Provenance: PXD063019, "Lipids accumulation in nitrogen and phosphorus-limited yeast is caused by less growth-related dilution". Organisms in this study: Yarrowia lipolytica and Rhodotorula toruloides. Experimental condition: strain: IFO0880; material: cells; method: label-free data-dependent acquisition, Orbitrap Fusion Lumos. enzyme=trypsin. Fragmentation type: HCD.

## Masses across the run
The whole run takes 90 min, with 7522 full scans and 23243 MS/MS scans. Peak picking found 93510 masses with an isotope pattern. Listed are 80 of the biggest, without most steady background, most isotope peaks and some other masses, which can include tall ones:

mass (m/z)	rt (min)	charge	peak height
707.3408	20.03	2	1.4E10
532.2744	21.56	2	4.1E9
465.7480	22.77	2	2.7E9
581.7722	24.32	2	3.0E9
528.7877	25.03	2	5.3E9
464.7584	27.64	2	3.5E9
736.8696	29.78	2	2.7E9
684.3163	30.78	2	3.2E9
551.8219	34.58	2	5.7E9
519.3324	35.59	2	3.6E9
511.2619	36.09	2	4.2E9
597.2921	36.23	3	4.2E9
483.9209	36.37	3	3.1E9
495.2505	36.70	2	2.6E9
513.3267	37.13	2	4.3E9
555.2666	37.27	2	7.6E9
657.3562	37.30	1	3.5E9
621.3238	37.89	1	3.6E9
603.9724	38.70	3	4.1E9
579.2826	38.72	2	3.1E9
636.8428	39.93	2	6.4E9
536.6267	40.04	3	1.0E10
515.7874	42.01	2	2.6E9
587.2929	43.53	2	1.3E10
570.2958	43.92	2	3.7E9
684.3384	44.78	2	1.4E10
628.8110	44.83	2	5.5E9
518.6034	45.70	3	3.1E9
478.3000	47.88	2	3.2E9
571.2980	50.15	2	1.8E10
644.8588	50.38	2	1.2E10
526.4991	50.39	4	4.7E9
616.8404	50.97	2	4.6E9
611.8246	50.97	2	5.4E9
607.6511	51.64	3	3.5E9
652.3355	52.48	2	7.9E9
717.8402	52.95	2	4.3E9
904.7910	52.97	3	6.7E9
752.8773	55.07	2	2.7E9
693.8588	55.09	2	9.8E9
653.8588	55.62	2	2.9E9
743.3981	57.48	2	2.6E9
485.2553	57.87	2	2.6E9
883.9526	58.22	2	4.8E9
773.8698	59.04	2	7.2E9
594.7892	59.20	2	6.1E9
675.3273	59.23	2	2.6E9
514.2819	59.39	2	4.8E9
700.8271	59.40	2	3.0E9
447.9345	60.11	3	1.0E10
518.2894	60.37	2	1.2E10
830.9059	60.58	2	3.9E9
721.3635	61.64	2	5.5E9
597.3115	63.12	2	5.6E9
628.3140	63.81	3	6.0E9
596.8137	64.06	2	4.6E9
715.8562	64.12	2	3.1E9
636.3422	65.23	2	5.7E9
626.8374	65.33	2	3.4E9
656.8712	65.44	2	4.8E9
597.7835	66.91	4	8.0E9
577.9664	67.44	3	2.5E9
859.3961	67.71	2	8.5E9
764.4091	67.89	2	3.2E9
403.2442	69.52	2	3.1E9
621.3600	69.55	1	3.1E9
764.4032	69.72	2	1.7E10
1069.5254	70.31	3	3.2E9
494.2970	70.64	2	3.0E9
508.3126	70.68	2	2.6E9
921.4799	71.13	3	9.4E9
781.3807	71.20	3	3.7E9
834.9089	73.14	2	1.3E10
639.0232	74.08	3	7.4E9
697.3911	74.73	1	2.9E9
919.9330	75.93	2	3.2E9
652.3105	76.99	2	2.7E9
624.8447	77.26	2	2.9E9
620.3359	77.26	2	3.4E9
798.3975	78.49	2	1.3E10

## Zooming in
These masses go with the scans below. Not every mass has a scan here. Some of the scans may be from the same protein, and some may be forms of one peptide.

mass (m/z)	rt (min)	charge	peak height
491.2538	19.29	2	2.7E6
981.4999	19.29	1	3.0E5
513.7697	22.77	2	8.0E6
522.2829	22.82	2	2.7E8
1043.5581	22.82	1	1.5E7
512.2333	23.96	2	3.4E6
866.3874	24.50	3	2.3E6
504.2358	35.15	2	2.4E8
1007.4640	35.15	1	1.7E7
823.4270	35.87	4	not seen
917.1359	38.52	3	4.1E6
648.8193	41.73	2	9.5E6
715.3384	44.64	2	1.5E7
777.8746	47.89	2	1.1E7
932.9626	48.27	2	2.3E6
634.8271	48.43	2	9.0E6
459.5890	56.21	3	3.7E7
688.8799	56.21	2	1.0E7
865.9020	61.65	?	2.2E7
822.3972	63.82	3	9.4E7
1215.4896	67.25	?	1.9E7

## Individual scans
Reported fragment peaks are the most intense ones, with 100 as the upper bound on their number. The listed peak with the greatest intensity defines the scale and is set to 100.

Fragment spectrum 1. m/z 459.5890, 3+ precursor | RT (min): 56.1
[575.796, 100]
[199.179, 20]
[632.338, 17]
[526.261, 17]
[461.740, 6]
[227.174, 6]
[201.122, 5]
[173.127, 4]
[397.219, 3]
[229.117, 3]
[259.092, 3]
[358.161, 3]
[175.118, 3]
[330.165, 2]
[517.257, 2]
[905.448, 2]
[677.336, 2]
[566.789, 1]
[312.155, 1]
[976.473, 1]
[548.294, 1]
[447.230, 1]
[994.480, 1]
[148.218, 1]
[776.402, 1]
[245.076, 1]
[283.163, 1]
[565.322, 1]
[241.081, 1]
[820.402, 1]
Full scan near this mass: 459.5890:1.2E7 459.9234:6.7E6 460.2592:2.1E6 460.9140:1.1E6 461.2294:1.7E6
What each peak is:
y1 175.12
y4 565.32
y4^2+ 283.16
y6^2+ 397.22
y7^2+ 461.74
y8^2+ 526.26
y9^2+ 575.80
y10^2+ 632.34
b2 227.17
y4-NH3 548.29
y5-NH3 677.34
y6-NH3 776.40
y7-NH3 905.45
y8-H2O^2+ 517.26
y9-H2O^2+ 566.79
a2 199.18
VE-CO internal 201.12
VE internal 229.12
EE-H2O internal 241.08
EE internal 259.09
VEE internal 358.16
Likeliest peptide: LIVEEVESFRR, probability 99%

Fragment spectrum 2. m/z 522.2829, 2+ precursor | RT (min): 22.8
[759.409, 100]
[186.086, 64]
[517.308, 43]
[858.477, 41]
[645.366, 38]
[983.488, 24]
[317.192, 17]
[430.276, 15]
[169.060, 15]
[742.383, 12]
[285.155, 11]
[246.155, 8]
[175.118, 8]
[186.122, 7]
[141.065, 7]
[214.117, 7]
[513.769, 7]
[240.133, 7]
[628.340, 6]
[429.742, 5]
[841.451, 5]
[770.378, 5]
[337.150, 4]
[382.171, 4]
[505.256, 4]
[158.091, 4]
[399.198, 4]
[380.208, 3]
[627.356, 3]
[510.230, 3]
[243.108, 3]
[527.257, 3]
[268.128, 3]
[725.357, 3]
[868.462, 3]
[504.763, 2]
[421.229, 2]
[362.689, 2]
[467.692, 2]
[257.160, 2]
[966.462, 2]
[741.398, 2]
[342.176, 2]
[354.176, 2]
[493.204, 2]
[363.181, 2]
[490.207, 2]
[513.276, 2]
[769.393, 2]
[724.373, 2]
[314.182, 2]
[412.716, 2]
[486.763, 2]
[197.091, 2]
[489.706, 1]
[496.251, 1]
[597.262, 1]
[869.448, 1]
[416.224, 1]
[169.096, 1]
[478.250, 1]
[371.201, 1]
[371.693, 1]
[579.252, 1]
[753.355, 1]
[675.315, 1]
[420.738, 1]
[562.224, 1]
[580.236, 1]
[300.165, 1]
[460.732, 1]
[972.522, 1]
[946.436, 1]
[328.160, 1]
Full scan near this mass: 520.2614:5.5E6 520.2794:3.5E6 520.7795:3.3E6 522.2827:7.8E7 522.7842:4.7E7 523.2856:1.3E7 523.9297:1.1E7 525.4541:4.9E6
What each peak is:
y1 175.12
y2 246.16
y3 317.19
y4 430.28
y5 517.31
y6 645.37
y7 759.41
y7^2+ 380.21
y8 858.48
y8^2+ 429.74
y9 972.52
y9^2+ 486.76
b2 186.09
b3 285.16
b4 399.20
b5 527.26
b9 869.45
y3-NH3 300.17
y6-H2O 627.36
y6-NH3 628.34
y6-H2O^2+ 314.18
y7-H2O 741.40
y7-NH3 742.38
y7-H2O^2+ 371.20
y7-NH3^2+ 371.69
y8-NH3 841.45
y8-H2O^2+ 420.74
y8-NH3^2+ 421.23
y9-NH3^2+ 478.25
b2-NH3 169.06
b3-NH3 268.13
b4-NH3 382.17
b5-NH3 510.23
b6-NH3 597.26
a2 158.09
a3 257.16
p-H2O^2+ 513.28
p-NH3^2+ 513.77
NV-CO internal 186.12
NV internal 214.12
NQ internal 243.11
NVN internal 328.16
VNQ internal 342.18
Likeliest peptide: ANVNQSLAAR, probability 99%

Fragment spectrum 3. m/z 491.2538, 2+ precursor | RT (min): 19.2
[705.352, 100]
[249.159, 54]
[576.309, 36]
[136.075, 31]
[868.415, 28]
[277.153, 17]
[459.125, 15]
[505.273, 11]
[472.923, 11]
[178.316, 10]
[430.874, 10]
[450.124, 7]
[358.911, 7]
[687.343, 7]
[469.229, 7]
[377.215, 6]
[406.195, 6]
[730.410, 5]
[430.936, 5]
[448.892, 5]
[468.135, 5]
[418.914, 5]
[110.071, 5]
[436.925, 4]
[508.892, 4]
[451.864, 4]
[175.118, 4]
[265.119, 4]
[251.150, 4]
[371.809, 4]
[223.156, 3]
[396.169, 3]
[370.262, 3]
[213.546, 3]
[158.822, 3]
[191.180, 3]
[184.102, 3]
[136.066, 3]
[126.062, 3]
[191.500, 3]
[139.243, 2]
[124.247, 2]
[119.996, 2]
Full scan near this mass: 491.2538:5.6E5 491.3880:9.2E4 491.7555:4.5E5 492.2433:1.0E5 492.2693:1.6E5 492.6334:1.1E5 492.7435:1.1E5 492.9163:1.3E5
What each peak is:
y1 175.12
y3 377.22
y4 505.27
y5 576.31
y6 705.35
y7 868.42
b2 277.15
b3 406.20
y6-H2O 687.34
a2 249.16
imm(Y) 136.08
Likeliest peptide: LYEAQTTR, probability 99%

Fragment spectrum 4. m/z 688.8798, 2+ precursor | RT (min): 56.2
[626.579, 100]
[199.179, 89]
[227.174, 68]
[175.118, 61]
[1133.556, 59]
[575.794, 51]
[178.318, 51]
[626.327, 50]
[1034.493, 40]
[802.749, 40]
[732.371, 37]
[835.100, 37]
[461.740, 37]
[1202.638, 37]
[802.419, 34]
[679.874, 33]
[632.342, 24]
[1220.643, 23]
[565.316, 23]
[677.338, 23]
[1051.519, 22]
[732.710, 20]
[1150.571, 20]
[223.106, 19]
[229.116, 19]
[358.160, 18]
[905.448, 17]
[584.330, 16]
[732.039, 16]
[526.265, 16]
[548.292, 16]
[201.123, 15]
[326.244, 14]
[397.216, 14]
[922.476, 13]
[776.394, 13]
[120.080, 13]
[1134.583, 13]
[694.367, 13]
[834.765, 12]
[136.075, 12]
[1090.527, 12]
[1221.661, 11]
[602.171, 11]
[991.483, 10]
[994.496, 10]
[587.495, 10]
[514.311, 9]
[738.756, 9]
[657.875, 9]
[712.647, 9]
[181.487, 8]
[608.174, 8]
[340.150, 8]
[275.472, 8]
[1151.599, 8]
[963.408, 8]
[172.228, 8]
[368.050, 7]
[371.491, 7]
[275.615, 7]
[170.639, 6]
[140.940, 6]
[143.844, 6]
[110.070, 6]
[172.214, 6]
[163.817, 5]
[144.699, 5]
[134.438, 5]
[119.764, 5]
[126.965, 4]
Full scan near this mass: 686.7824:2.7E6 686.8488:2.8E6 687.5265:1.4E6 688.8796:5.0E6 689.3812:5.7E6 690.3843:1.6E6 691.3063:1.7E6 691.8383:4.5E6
Same neutral mass as scan 1, in a different charge state and at about the same time. Shared peaks include scan 1's b2, y1, y4, y6^2+, y7^2+, y8^2+, y9^2+ and y10^2+.
What each peak is:
y1 175.12
y4 565.32
y5 694.37
y6^2+ 397.22
y7 922.48
y7^2+ 461.74
y8 1051.52
y8^2+ 526.27
y9 1150.57
y9^2+ 575.79
y10^2+ 632.34
b2 227.17
b3 326.24
b5 584.33
b10 1202.64
y4-NH3 548.29
y5-NH3 677.34
y6-NH3 776.39
y7-NH3 905.45
y8-NH3 1034.49
y9-NH3 1133.56
a2 199.18
p-H2O^2+ 679.87
VE-CO internal 201.12
VE internal 229.12
VEE-H2O internal 340.15
VEE internal 358.16
imm(F) 120.08
Likeliest peptide: LIVEEVESFRR, probability 99%

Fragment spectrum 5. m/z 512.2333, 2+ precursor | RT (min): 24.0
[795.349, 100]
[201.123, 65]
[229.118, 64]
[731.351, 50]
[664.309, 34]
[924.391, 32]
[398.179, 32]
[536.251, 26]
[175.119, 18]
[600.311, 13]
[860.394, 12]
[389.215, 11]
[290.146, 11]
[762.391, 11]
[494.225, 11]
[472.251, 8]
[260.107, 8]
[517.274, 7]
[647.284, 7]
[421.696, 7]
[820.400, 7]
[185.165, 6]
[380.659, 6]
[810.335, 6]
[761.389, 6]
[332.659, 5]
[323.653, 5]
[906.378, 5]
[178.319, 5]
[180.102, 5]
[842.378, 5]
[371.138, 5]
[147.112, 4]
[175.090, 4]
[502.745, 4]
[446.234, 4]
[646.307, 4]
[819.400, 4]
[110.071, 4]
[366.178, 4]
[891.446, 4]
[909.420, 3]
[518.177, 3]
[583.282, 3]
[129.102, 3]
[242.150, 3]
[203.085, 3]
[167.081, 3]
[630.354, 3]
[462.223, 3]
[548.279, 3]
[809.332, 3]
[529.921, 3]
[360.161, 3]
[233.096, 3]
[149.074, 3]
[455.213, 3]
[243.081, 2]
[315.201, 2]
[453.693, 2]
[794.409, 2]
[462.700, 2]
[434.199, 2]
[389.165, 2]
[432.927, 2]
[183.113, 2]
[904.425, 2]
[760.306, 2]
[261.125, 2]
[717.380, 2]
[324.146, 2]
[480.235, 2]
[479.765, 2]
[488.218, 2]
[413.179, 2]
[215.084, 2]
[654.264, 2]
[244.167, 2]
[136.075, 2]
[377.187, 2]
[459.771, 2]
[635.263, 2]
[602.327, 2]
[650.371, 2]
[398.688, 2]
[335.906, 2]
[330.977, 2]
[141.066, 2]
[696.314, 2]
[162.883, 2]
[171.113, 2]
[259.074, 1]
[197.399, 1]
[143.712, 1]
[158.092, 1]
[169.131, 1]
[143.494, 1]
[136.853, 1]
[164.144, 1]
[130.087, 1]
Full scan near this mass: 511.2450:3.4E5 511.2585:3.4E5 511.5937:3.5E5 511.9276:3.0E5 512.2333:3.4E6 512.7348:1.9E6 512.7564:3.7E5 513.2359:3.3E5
What each peak is:
y1 175.12
y2 290.15
y3 389.22
y4 536.25
y5 664.31
y5^2+ 332.66
y6 795.35
y6^2+ 398.18
y7 924.39
y7^2+ 462.70
b2 229.12
b3 360.16
b4 488.22
y1-NH3 158.09
y4-CH4SO 472.25
y5-CH4SO 600.31
y5-NH3 647.28
y5-H2O^2+ 323.65
y5-NH3^2+ 324.15
y6-CH4SO 731.35
y6-CH4SO^2+ 366.18
y7-CH4SO 860.39
y7-H2O 906.38
y7-H2O^2+ 453.69
a2 201.12
p-CH4SO^2+ 480.24
MQ internal 260.11
Likeliest peptide: VEMQM[+15.9949]VDR, probability 99%

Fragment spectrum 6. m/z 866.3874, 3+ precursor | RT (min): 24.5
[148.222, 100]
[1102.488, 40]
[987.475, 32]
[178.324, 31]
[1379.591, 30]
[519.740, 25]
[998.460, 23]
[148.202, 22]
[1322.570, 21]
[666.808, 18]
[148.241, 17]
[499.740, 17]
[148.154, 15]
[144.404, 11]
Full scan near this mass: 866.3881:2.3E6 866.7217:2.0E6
What each peak is:
y9 987.48
y10 1102.49
y12 1322.57
y13 1379.59
b10 998.46
b10^2+ 499.74
b14^2+ 666.81
b11-NH3^2+ 519.74
Likeliest peptide: APQHGQGPPQGYGGYDGQQQ[+0.9840]QQGGR, probability 20%; alternatively APQHGQGPPQGYGGYDGQQQQ[+0.9840]QGGR, probability 20%; alternatively APQHGQGPPQGYGGYDGQQ[+0.9840]QQQGGR, probability 15%; alternatively APQHGQGPPQGYGGYDGQ[+0.9840]QQQQGGR, probability 15%

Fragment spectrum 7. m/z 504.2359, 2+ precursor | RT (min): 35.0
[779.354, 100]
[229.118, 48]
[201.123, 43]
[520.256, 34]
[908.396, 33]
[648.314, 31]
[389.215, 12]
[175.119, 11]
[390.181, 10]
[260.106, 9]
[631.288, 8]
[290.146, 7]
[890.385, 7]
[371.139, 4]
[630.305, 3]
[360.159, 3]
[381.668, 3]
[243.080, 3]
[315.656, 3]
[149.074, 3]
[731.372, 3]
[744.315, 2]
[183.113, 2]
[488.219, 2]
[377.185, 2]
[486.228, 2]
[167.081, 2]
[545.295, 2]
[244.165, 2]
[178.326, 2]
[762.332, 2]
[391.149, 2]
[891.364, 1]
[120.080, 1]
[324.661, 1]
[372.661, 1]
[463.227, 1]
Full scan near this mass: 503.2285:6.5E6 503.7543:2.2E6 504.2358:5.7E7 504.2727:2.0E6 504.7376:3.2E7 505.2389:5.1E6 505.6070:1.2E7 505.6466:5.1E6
Compared with scan 5, this peptide measures about 15.99 Da lighter. Recurring here: scan 5's b2, b3, b4, y1, y2 and y3. Moved by the same mass, divided by the ion's charge: that scan's y4 to 520.26, y5 to 648.31, y5^2+ to 324.66, y6 to 779.35, y6^2+ to 390.18.
What each peak is:
y1 175.12
y2 290.15
y3 389.22
y4 520.26
y5 648.31
y5^2+ 324.66
y6 779.35
y6^2+ 390.18
y7 908.40
b2 229.12
b3 360.16
b4 488.22
y5-H2O 630.31
y5-NH3 631.29
y5-H2O^2+ 315.66
y6-NH3 762.33
y6-NH3^2+ 381.67
y7-H2O 890.39
y7-NH3 891.36
a2 201.12
MQ internal 260.11
MQM internal 391.15
Likeliest peptide: VEMQMVDR, probability 99%

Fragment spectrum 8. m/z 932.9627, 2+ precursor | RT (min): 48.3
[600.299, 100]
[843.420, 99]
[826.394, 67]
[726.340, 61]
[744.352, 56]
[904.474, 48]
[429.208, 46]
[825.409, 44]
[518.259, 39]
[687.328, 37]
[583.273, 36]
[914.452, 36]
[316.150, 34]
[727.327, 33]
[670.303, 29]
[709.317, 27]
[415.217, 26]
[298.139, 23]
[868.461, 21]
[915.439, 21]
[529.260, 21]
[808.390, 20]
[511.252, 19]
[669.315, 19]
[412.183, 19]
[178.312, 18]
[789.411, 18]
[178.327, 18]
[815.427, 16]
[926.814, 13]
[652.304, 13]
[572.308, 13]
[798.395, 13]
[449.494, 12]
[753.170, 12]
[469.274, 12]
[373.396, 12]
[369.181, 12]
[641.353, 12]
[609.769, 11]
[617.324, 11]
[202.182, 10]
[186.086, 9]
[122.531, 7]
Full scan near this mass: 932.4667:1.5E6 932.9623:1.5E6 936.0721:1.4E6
What each peak is: none
Likeliest peptide: none found

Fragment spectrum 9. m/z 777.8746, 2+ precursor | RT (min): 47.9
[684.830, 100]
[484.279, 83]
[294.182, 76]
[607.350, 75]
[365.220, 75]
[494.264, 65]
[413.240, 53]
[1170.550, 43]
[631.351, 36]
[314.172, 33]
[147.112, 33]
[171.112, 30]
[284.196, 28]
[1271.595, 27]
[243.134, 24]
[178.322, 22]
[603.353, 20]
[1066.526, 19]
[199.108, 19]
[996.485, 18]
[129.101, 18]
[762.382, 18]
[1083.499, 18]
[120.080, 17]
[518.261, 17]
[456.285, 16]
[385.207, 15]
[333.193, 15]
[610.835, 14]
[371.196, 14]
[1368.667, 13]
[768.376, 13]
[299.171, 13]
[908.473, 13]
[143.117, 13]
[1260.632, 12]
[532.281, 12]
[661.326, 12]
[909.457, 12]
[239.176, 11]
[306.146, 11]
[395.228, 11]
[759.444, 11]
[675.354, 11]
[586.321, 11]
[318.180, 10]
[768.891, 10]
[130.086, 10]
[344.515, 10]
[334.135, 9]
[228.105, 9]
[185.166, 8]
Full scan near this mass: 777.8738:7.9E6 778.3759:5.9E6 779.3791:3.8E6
What each peak is:
y1 147.11
y2 333.19
y5 661.33
y6 762.38
y7 909.46
y8 996.49
y9 1083.50
y10 1170.55
y11 1271.60
y12 1368.67
y12^2+ 684.83
b4 385.21
y1-H2O 129.10
y1-NH3 130.09
imm(F) 120.08
Likeliest peptide: VSPTSSSFTAEQWK, probability 99%

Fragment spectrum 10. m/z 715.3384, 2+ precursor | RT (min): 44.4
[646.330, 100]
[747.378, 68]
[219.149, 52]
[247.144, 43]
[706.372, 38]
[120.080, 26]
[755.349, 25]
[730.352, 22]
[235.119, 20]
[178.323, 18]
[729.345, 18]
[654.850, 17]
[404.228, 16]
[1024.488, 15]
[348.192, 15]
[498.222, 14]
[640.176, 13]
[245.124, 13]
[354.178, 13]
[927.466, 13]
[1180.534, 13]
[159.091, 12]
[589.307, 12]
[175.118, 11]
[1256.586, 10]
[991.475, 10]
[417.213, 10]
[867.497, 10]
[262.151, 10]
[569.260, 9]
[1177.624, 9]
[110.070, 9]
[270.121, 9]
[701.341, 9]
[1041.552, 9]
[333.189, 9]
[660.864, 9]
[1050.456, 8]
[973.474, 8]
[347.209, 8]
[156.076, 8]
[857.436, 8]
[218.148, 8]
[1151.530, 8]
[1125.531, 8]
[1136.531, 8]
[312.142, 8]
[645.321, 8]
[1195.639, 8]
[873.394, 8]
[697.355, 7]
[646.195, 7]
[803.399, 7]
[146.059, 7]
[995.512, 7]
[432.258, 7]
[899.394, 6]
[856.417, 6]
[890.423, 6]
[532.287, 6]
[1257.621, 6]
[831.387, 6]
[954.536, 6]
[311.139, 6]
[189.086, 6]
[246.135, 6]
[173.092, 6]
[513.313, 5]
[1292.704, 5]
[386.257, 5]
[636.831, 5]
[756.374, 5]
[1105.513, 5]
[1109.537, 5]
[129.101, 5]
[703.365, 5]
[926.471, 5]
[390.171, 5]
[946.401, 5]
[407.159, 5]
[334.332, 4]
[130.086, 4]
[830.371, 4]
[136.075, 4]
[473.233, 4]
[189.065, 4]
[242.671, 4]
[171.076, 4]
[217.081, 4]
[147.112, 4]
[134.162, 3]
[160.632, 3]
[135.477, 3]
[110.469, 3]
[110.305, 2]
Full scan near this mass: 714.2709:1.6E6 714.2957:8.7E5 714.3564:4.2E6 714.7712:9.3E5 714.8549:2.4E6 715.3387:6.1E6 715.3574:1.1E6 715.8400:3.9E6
What each peak is: none
Likeliest peptide: no confident match

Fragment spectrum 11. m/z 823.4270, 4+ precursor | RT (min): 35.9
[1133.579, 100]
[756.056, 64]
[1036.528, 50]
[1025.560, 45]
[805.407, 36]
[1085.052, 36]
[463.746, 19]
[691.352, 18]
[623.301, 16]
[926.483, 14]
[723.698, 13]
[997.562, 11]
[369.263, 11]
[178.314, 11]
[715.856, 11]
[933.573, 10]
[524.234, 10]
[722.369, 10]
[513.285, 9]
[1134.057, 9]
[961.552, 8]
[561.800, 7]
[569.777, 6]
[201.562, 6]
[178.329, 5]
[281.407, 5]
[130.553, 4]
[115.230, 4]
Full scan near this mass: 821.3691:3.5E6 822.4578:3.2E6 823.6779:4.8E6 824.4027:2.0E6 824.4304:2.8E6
What each peak is:
y19^2+ 1036.53
y19^3+ 691.35
y20^2+ 1085.05
y20^3+ 723.70
y21^2+ 1133.58
y21^3+ 756.06
b3 369.26
b8 926.48
b8^2+ 463.75
b9 1025.56
b9^2+ 513.29
a9 997.56
Likeliest peptide: LVRPGM[+15.9949]QQVPPPPSQQQAQGQNVQHGLAQR, probability 60%

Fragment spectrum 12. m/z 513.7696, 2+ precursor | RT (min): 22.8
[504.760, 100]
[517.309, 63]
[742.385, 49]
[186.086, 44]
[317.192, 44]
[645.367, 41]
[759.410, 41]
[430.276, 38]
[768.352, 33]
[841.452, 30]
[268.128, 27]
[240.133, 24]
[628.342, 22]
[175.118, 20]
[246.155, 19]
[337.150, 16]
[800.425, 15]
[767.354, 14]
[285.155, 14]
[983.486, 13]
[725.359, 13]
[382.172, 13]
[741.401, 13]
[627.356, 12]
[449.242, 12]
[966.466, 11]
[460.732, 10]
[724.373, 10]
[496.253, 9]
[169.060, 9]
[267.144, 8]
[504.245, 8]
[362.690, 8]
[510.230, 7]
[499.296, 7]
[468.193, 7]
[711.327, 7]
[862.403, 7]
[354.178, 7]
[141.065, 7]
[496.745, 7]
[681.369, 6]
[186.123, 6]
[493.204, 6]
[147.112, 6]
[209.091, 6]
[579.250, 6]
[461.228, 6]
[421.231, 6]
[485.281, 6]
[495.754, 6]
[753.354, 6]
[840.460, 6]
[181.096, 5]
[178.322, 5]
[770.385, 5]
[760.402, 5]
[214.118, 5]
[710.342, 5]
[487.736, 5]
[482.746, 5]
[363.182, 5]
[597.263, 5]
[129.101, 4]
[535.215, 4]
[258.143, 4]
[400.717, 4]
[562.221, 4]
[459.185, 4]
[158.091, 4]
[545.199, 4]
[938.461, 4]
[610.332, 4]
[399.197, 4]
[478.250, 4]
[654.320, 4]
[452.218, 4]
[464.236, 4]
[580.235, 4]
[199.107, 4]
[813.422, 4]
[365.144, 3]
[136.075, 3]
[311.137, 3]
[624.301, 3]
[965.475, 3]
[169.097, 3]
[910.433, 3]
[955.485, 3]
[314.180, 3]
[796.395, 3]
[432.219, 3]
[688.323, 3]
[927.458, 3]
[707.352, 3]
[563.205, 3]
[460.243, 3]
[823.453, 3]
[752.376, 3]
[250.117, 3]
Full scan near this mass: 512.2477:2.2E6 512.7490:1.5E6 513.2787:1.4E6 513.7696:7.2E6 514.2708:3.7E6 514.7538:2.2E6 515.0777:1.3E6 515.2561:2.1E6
Against scan 2, the neutral mass is about 17.03 Da lighter. The peaks in common include scan 2's b2, b3, y1, y2, y3, y4, y5 and y6. Moved by the same mass, divided by the ion's charge: that scan's b4 to 382.17, b5 to 510.23, y7 to 742.39, y8 to 841.45, y8^2+ to 421.23.
What each peak is:
y1 175.12
y2 246.16
y3 317.19
y4 430.28
y5 517.31
y6 645.37
y7 742.39
y8 841.45
y8^2+ 421.23
y9 955.49
y9^2+ 478.25
b2 186.09
b3 285.16
b4 382.17
b5 510.23
b6 597.26
b7 710.34
y5-H2O 499.30
y6-H2O 627.36
y6-NH3 628.34
y6-H2O^2+ 314.18
y7-H2O 724.37
y7-NH3 725.36
y7-H2O^2+ 362.69
y7-NH3^2+ 363.18
y9-NH3 938.46
b2-NH3 169.06
b3-H2O 267.14
b3-NH3 268.13
b4-NH3 365.14
b5-NH3 493.20
b6-H2O 579.25
b6-NH3 580.24
a2 158.09
a4 354.18
p-H2O^2+ 504.76
NV-CO internal 186.12
NV internal 214.12
NVN[-17.0265] internal 311.14
Likeliest peptide: ANVN[-17.0265]QSLAAR, probability 75%

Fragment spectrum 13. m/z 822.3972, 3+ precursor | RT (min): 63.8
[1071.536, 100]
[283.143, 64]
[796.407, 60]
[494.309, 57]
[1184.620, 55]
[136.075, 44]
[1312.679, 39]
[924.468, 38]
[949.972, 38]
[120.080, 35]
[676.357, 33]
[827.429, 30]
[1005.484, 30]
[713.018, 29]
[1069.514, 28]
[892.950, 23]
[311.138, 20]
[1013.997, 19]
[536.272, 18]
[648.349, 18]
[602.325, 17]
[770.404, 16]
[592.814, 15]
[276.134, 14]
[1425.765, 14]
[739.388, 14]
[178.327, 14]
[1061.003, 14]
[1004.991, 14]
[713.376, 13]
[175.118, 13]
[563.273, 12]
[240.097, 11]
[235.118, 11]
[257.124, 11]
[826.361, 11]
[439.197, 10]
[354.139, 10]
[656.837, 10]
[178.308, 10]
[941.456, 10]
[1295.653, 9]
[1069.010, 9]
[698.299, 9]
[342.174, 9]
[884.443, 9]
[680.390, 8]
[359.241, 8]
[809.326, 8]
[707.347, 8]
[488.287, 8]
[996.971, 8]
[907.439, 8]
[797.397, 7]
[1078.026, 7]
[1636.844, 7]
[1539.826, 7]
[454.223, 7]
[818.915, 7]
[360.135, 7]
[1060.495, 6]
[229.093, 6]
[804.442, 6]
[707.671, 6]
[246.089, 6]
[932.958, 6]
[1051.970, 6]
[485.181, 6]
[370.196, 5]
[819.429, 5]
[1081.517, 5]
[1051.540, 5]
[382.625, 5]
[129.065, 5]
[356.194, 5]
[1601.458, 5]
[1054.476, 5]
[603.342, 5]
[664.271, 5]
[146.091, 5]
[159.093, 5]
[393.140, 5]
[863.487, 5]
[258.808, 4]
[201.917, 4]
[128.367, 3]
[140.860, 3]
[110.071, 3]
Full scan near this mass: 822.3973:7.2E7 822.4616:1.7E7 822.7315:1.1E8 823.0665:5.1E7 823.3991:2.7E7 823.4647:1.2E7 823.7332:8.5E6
What each peak is:
y1 175.12
y3 359.24
y4 488.29
y5 602.33
y6 739.39
y6^2+ 370.20
y7 796.41
y8 924.47
y9 1071.54
y9^2+ 536.27
y10 1184.62
y10^2+ 592.81
y11 1312.68
y11^2+ 656.84
y12 1425.77
y12^2+ 713.38
y13^2+ 770.40
y14^2+ 827.43
y15^2+ 892.95
y16^2+ 949.97
y17^2+ 1014.00
y18^2+ 1078.03
b2 311.14
b3 439.20
y8-NH3 907.44
y8-NH3^2+ 454.22
y11-NH3 1295.65
y14-NH3^2+ 818.92
y15-NH3^2+ 884.44
y16-NH3^2+ 941.46
y17-H2O^2+ 1004.99
y17-NH3^2+ 1005.48
y18-NH3^2+ 1069.51
b5-NH3 664.27
a2 283.14
NN internal 229.09
NM internal 246.09
QQ internal 257.12
FQ internal 276.13
NLQ internal 356.19
NMN internal 360.14
imm(H) 110.07
imm(F) 120.08
imm(Y) 136.08
Likeliest peptide: YFQQNMNNLQIFQGHNEAIR, probability 99%

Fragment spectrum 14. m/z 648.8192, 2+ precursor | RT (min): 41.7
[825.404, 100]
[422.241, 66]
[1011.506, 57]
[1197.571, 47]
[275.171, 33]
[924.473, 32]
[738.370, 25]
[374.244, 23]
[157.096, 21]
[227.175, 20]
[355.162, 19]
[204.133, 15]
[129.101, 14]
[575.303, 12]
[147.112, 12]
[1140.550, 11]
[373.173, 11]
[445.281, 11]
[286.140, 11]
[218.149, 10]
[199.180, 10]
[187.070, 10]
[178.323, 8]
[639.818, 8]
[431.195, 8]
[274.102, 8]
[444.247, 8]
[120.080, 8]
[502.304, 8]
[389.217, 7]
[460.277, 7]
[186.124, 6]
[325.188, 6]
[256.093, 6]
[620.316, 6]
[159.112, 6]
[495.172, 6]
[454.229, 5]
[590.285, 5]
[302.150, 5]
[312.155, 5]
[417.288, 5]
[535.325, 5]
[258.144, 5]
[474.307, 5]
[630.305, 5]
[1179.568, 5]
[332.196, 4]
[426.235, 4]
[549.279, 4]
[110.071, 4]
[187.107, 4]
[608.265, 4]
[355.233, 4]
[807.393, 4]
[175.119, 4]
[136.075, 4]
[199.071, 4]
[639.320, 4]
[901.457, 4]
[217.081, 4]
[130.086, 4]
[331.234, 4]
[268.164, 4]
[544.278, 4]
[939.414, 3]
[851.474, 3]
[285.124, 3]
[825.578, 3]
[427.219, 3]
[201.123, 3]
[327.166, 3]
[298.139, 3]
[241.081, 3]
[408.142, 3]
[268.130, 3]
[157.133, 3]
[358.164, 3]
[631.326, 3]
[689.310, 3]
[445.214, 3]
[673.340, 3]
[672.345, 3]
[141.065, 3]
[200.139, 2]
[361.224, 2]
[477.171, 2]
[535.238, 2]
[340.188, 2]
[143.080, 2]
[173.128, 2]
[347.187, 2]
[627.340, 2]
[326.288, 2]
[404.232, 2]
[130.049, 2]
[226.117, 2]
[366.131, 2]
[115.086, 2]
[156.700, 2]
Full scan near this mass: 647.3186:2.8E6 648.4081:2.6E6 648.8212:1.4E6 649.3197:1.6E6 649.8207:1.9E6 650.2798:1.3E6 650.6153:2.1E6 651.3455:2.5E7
What each peak is:
y1 147.11
y2 218.15
y3 331.23
y4 460.28
y5 575.30
y6 738.37
y7 825.40
y8 924.47
y9 1011.51
y10 1140.55
y11 1197.57
b2 157.10
b3 286.14
b4 373.17
y1-NH3 130.09
y2-H2O 200.14
y2-NH3 201.12
y7-H2O 807.39
y11-H2O 1179.57
y11-H2O^2+ 590.29
b3-H2O 268.13
b4-H2O 355.16
b5-H2O 454.23
a2 129.10
a3 258.14
p-H2O^2+ 639.82
SV-CO internal 159.11
GQ[+0.9840] internal 187.07
SV internal 187.11
Q[+0.9840]S-H2O internal 199.07
Q[+0.9840]S internal 217.08
GQ[+0.9840]S-H2O internal 256.09
GQ[+0.9840]S internal 274.10
DEI internal 358.16
SYD internal 366.13
YDE internal 408.14
SYDE internal 495.17
imm(Y) 136.08
Likeliest peptide: VGQ[+0.9840]SVSYDEIAK, probability 99%

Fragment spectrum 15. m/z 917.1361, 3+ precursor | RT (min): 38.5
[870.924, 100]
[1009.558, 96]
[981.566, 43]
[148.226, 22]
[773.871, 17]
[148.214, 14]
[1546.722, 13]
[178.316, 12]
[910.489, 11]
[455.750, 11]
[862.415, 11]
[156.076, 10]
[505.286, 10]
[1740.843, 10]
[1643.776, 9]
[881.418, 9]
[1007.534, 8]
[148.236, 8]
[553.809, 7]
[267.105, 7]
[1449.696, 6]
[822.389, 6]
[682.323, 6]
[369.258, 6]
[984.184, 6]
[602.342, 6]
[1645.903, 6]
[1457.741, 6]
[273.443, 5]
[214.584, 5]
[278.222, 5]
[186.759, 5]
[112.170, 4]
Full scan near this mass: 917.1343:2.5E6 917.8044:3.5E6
What each peak is:
y1 156.08
y6 682.32
y8 881.42
y13 1449.70
y14 1546.72
y14^2+ 773.87
y15 1643.78
y15^2+ 822.39
y16 1740.84
y16^2+ 870.92
b3 369.26
b8 910.49
b8^2+ 455.75
b9 1009.56
b9^2+ 505.29
b10^2+ 553.81
b11^2+ 602.34
y2-NH3 267.11
y16-NH3^2+ 862.42
a9 981.57
Likeliest peptide: LVRPGMQQVPPPPSQQQAQGQNVQH, probability 90%

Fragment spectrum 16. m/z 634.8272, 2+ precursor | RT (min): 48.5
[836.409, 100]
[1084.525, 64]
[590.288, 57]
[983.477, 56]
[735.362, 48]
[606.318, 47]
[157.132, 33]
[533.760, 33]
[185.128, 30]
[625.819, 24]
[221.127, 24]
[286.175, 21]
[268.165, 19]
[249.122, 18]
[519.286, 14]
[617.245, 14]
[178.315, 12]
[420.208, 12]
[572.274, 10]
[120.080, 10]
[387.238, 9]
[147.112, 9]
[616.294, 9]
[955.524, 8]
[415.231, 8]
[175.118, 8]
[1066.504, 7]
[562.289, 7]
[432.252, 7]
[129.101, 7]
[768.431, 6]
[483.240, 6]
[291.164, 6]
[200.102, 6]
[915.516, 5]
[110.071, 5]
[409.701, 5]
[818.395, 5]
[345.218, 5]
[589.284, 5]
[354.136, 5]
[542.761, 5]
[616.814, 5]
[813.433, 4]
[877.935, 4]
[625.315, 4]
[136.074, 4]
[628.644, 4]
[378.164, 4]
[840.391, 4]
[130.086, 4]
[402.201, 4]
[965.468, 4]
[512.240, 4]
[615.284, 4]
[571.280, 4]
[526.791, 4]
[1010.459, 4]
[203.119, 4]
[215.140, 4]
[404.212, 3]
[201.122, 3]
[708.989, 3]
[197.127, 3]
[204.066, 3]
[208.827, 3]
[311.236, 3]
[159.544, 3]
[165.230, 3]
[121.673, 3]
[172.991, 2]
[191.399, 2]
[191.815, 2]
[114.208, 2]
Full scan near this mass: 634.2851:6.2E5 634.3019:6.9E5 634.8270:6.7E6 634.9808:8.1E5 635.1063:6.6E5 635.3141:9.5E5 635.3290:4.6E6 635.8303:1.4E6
What each peak is:
y1 175.12
y3 345.22
y4 432.25
y5 519.29
y6 606.32
y7 735.36
y8 836.41
y9 983.48
y10 1084.53
y10^2+ 542.76
b2 185.13
b3 286.18
y6-NH3 589.28
y8-H2O 818.40
y8-H2O^2+ 409.70
y9-H2O 965.47
y9-H2O^2+ 483.24
y10-H2O 1066.50
y10-H2O^2+ 533.76
b3-H2O 268.17
b4-H2O 415.23
a2 157.13
p-H2O^2+ 625.82
LT-H2O internal 197.13
LT internal 215.14
TF-CO internal 221.13
TF internal 249.12
FTE internal 378.16
imm(F) 120.08
Likeliest peptide: ALTFTESSSGLR, probability 99%

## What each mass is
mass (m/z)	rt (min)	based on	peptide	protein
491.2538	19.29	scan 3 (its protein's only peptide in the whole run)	LYEAQTTR	BY PROTMAP: gi|472582733|gb|EMS20404.1| WD repeat protein YBl104C-like protein [Rhodosporidium toruloides NP11] gi|647401987|emb|CDR48294.1| RHTO0S17e00584g1_1 [Rhodosporidium toruloides] (A0A0K3CPQ7) (rests on one peptide)
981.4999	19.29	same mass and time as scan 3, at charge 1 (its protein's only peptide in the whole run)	LYEAQTTR	BY PROTMAP: gi|472582733|gb|EMS20404.1| WD repeat protein YBl104C-like protein [Rhodosporidium toruloides NP11] gi|647401987|emb|CDR48294.1| RHTO0S17e00584g1_1 [Rhodosporidium toruloides] (A0A0K3CPQ7) (rests on one peptide)
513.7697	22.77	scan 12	ANVN[-17.0265]QSLAAR (uncertain)	Proteophosphoglycan ppg4 (A0A2S9ZW92), if the peptide is right
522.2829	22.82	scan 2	ANVNQSLAAR	Proteophosphoglycan ppg4 (A0A2S9ZW92)
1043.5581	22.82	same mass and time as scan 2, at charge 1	ANVNQSLAAR	Proteophosphoglycan ppg4 (A0A2S9ZW92)
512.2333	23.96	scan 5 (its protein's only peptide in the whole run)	VEMQM[+15.9949]VDR	Cytokine-induced anti-apoptosis inhibitor 1, Fe-S biogenesis-domain containing protein (A0A2T0AFS9) (rests on one peptide)
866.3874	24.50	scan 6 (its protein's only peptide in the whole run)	APQHGQGPPQGYGGYDGQQQ[+0.9840]QQGGR (only a guess)	Polyadenylation factor subunit 2 (A0A0K3CFR4), if the peptide is right (rests on one peptide)
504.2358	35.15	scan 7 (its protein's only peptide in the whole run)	VEMQMVDR	Cytokine-induced anti-apoptosis inhibitor 1, Fe-S biogenesis-domain containing protein (A0A2T0AFS9) (rests on one peptide)
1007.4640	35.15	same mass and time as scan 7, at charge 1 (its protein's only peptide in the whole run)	VEMQMVDR	Cytokine-induced anti-apoptosis inhibitor 1, Fe-S biogenesis-domain containing protein (A0A2T0AFS9) (rests on one peptide)
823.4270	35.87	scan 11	LVRPGM[+15.9949]QQVPPPPSQQQAQGQNVQHGLAQR (uncertain)	Mitogen-activated protein kinase (A0A2T0A9Q7), if the peptide is right
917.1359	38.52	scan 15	LVRPGMQQVPPPPSQQQAQGQNVQH	Mitogen-activated protein kinase (A0A2T0A9Q7)
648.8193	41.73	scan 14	VGQ[+0.9840]SVSYDEIAK	Proteophosphoglycan ppg4 (A0A2S9ZW92)
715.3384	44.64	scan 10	unlabelled	-
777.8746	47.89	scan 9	VSPTSSSFTAEQWK	Proteophosphoglycan ppg4 (A0A2S9ZW92)
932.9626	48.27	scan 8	unlabelled	-
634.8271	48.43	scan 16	ALTFTESSSGLR	Proteophosphoglycan ppg4 (A0A2S9ZW92)
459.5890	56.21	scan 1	LIVEEVESFRR	Mitogen-activated protein kinase (A0A2T0A9Q7)
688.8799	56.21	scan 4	LIVEEVESFRR	Mitogen-activated protein kinase (A0A2T0A9Q7)
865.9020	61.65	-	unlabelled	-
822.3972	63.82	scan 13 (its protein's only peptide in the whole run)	YFQQNMNNLQIFQGHNEAIR	Polyadenylation factor subunit 2 (A0A0K3CFR4) (rests on one peptide)
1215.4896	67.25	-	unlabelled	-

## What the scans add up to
- Scans 1, 4 and 15: 2 peptides of Mitogen-activated protein kinase (AAT19DRAFT_15052, A0A2T0A9Q7). These scans cover residues 371-406 of its 469 residues. Scan 11 may belong here too.
- Scans 2, 9, 14 and 16: 4 peptides of Proteophosphoglycan ppg4 (AAT19DRAFT_11672, A0A2S9ZW92). These scans cover residues 148-169, 356-367 and 412-425 of its 465 residues. Scan 12 may belong here too.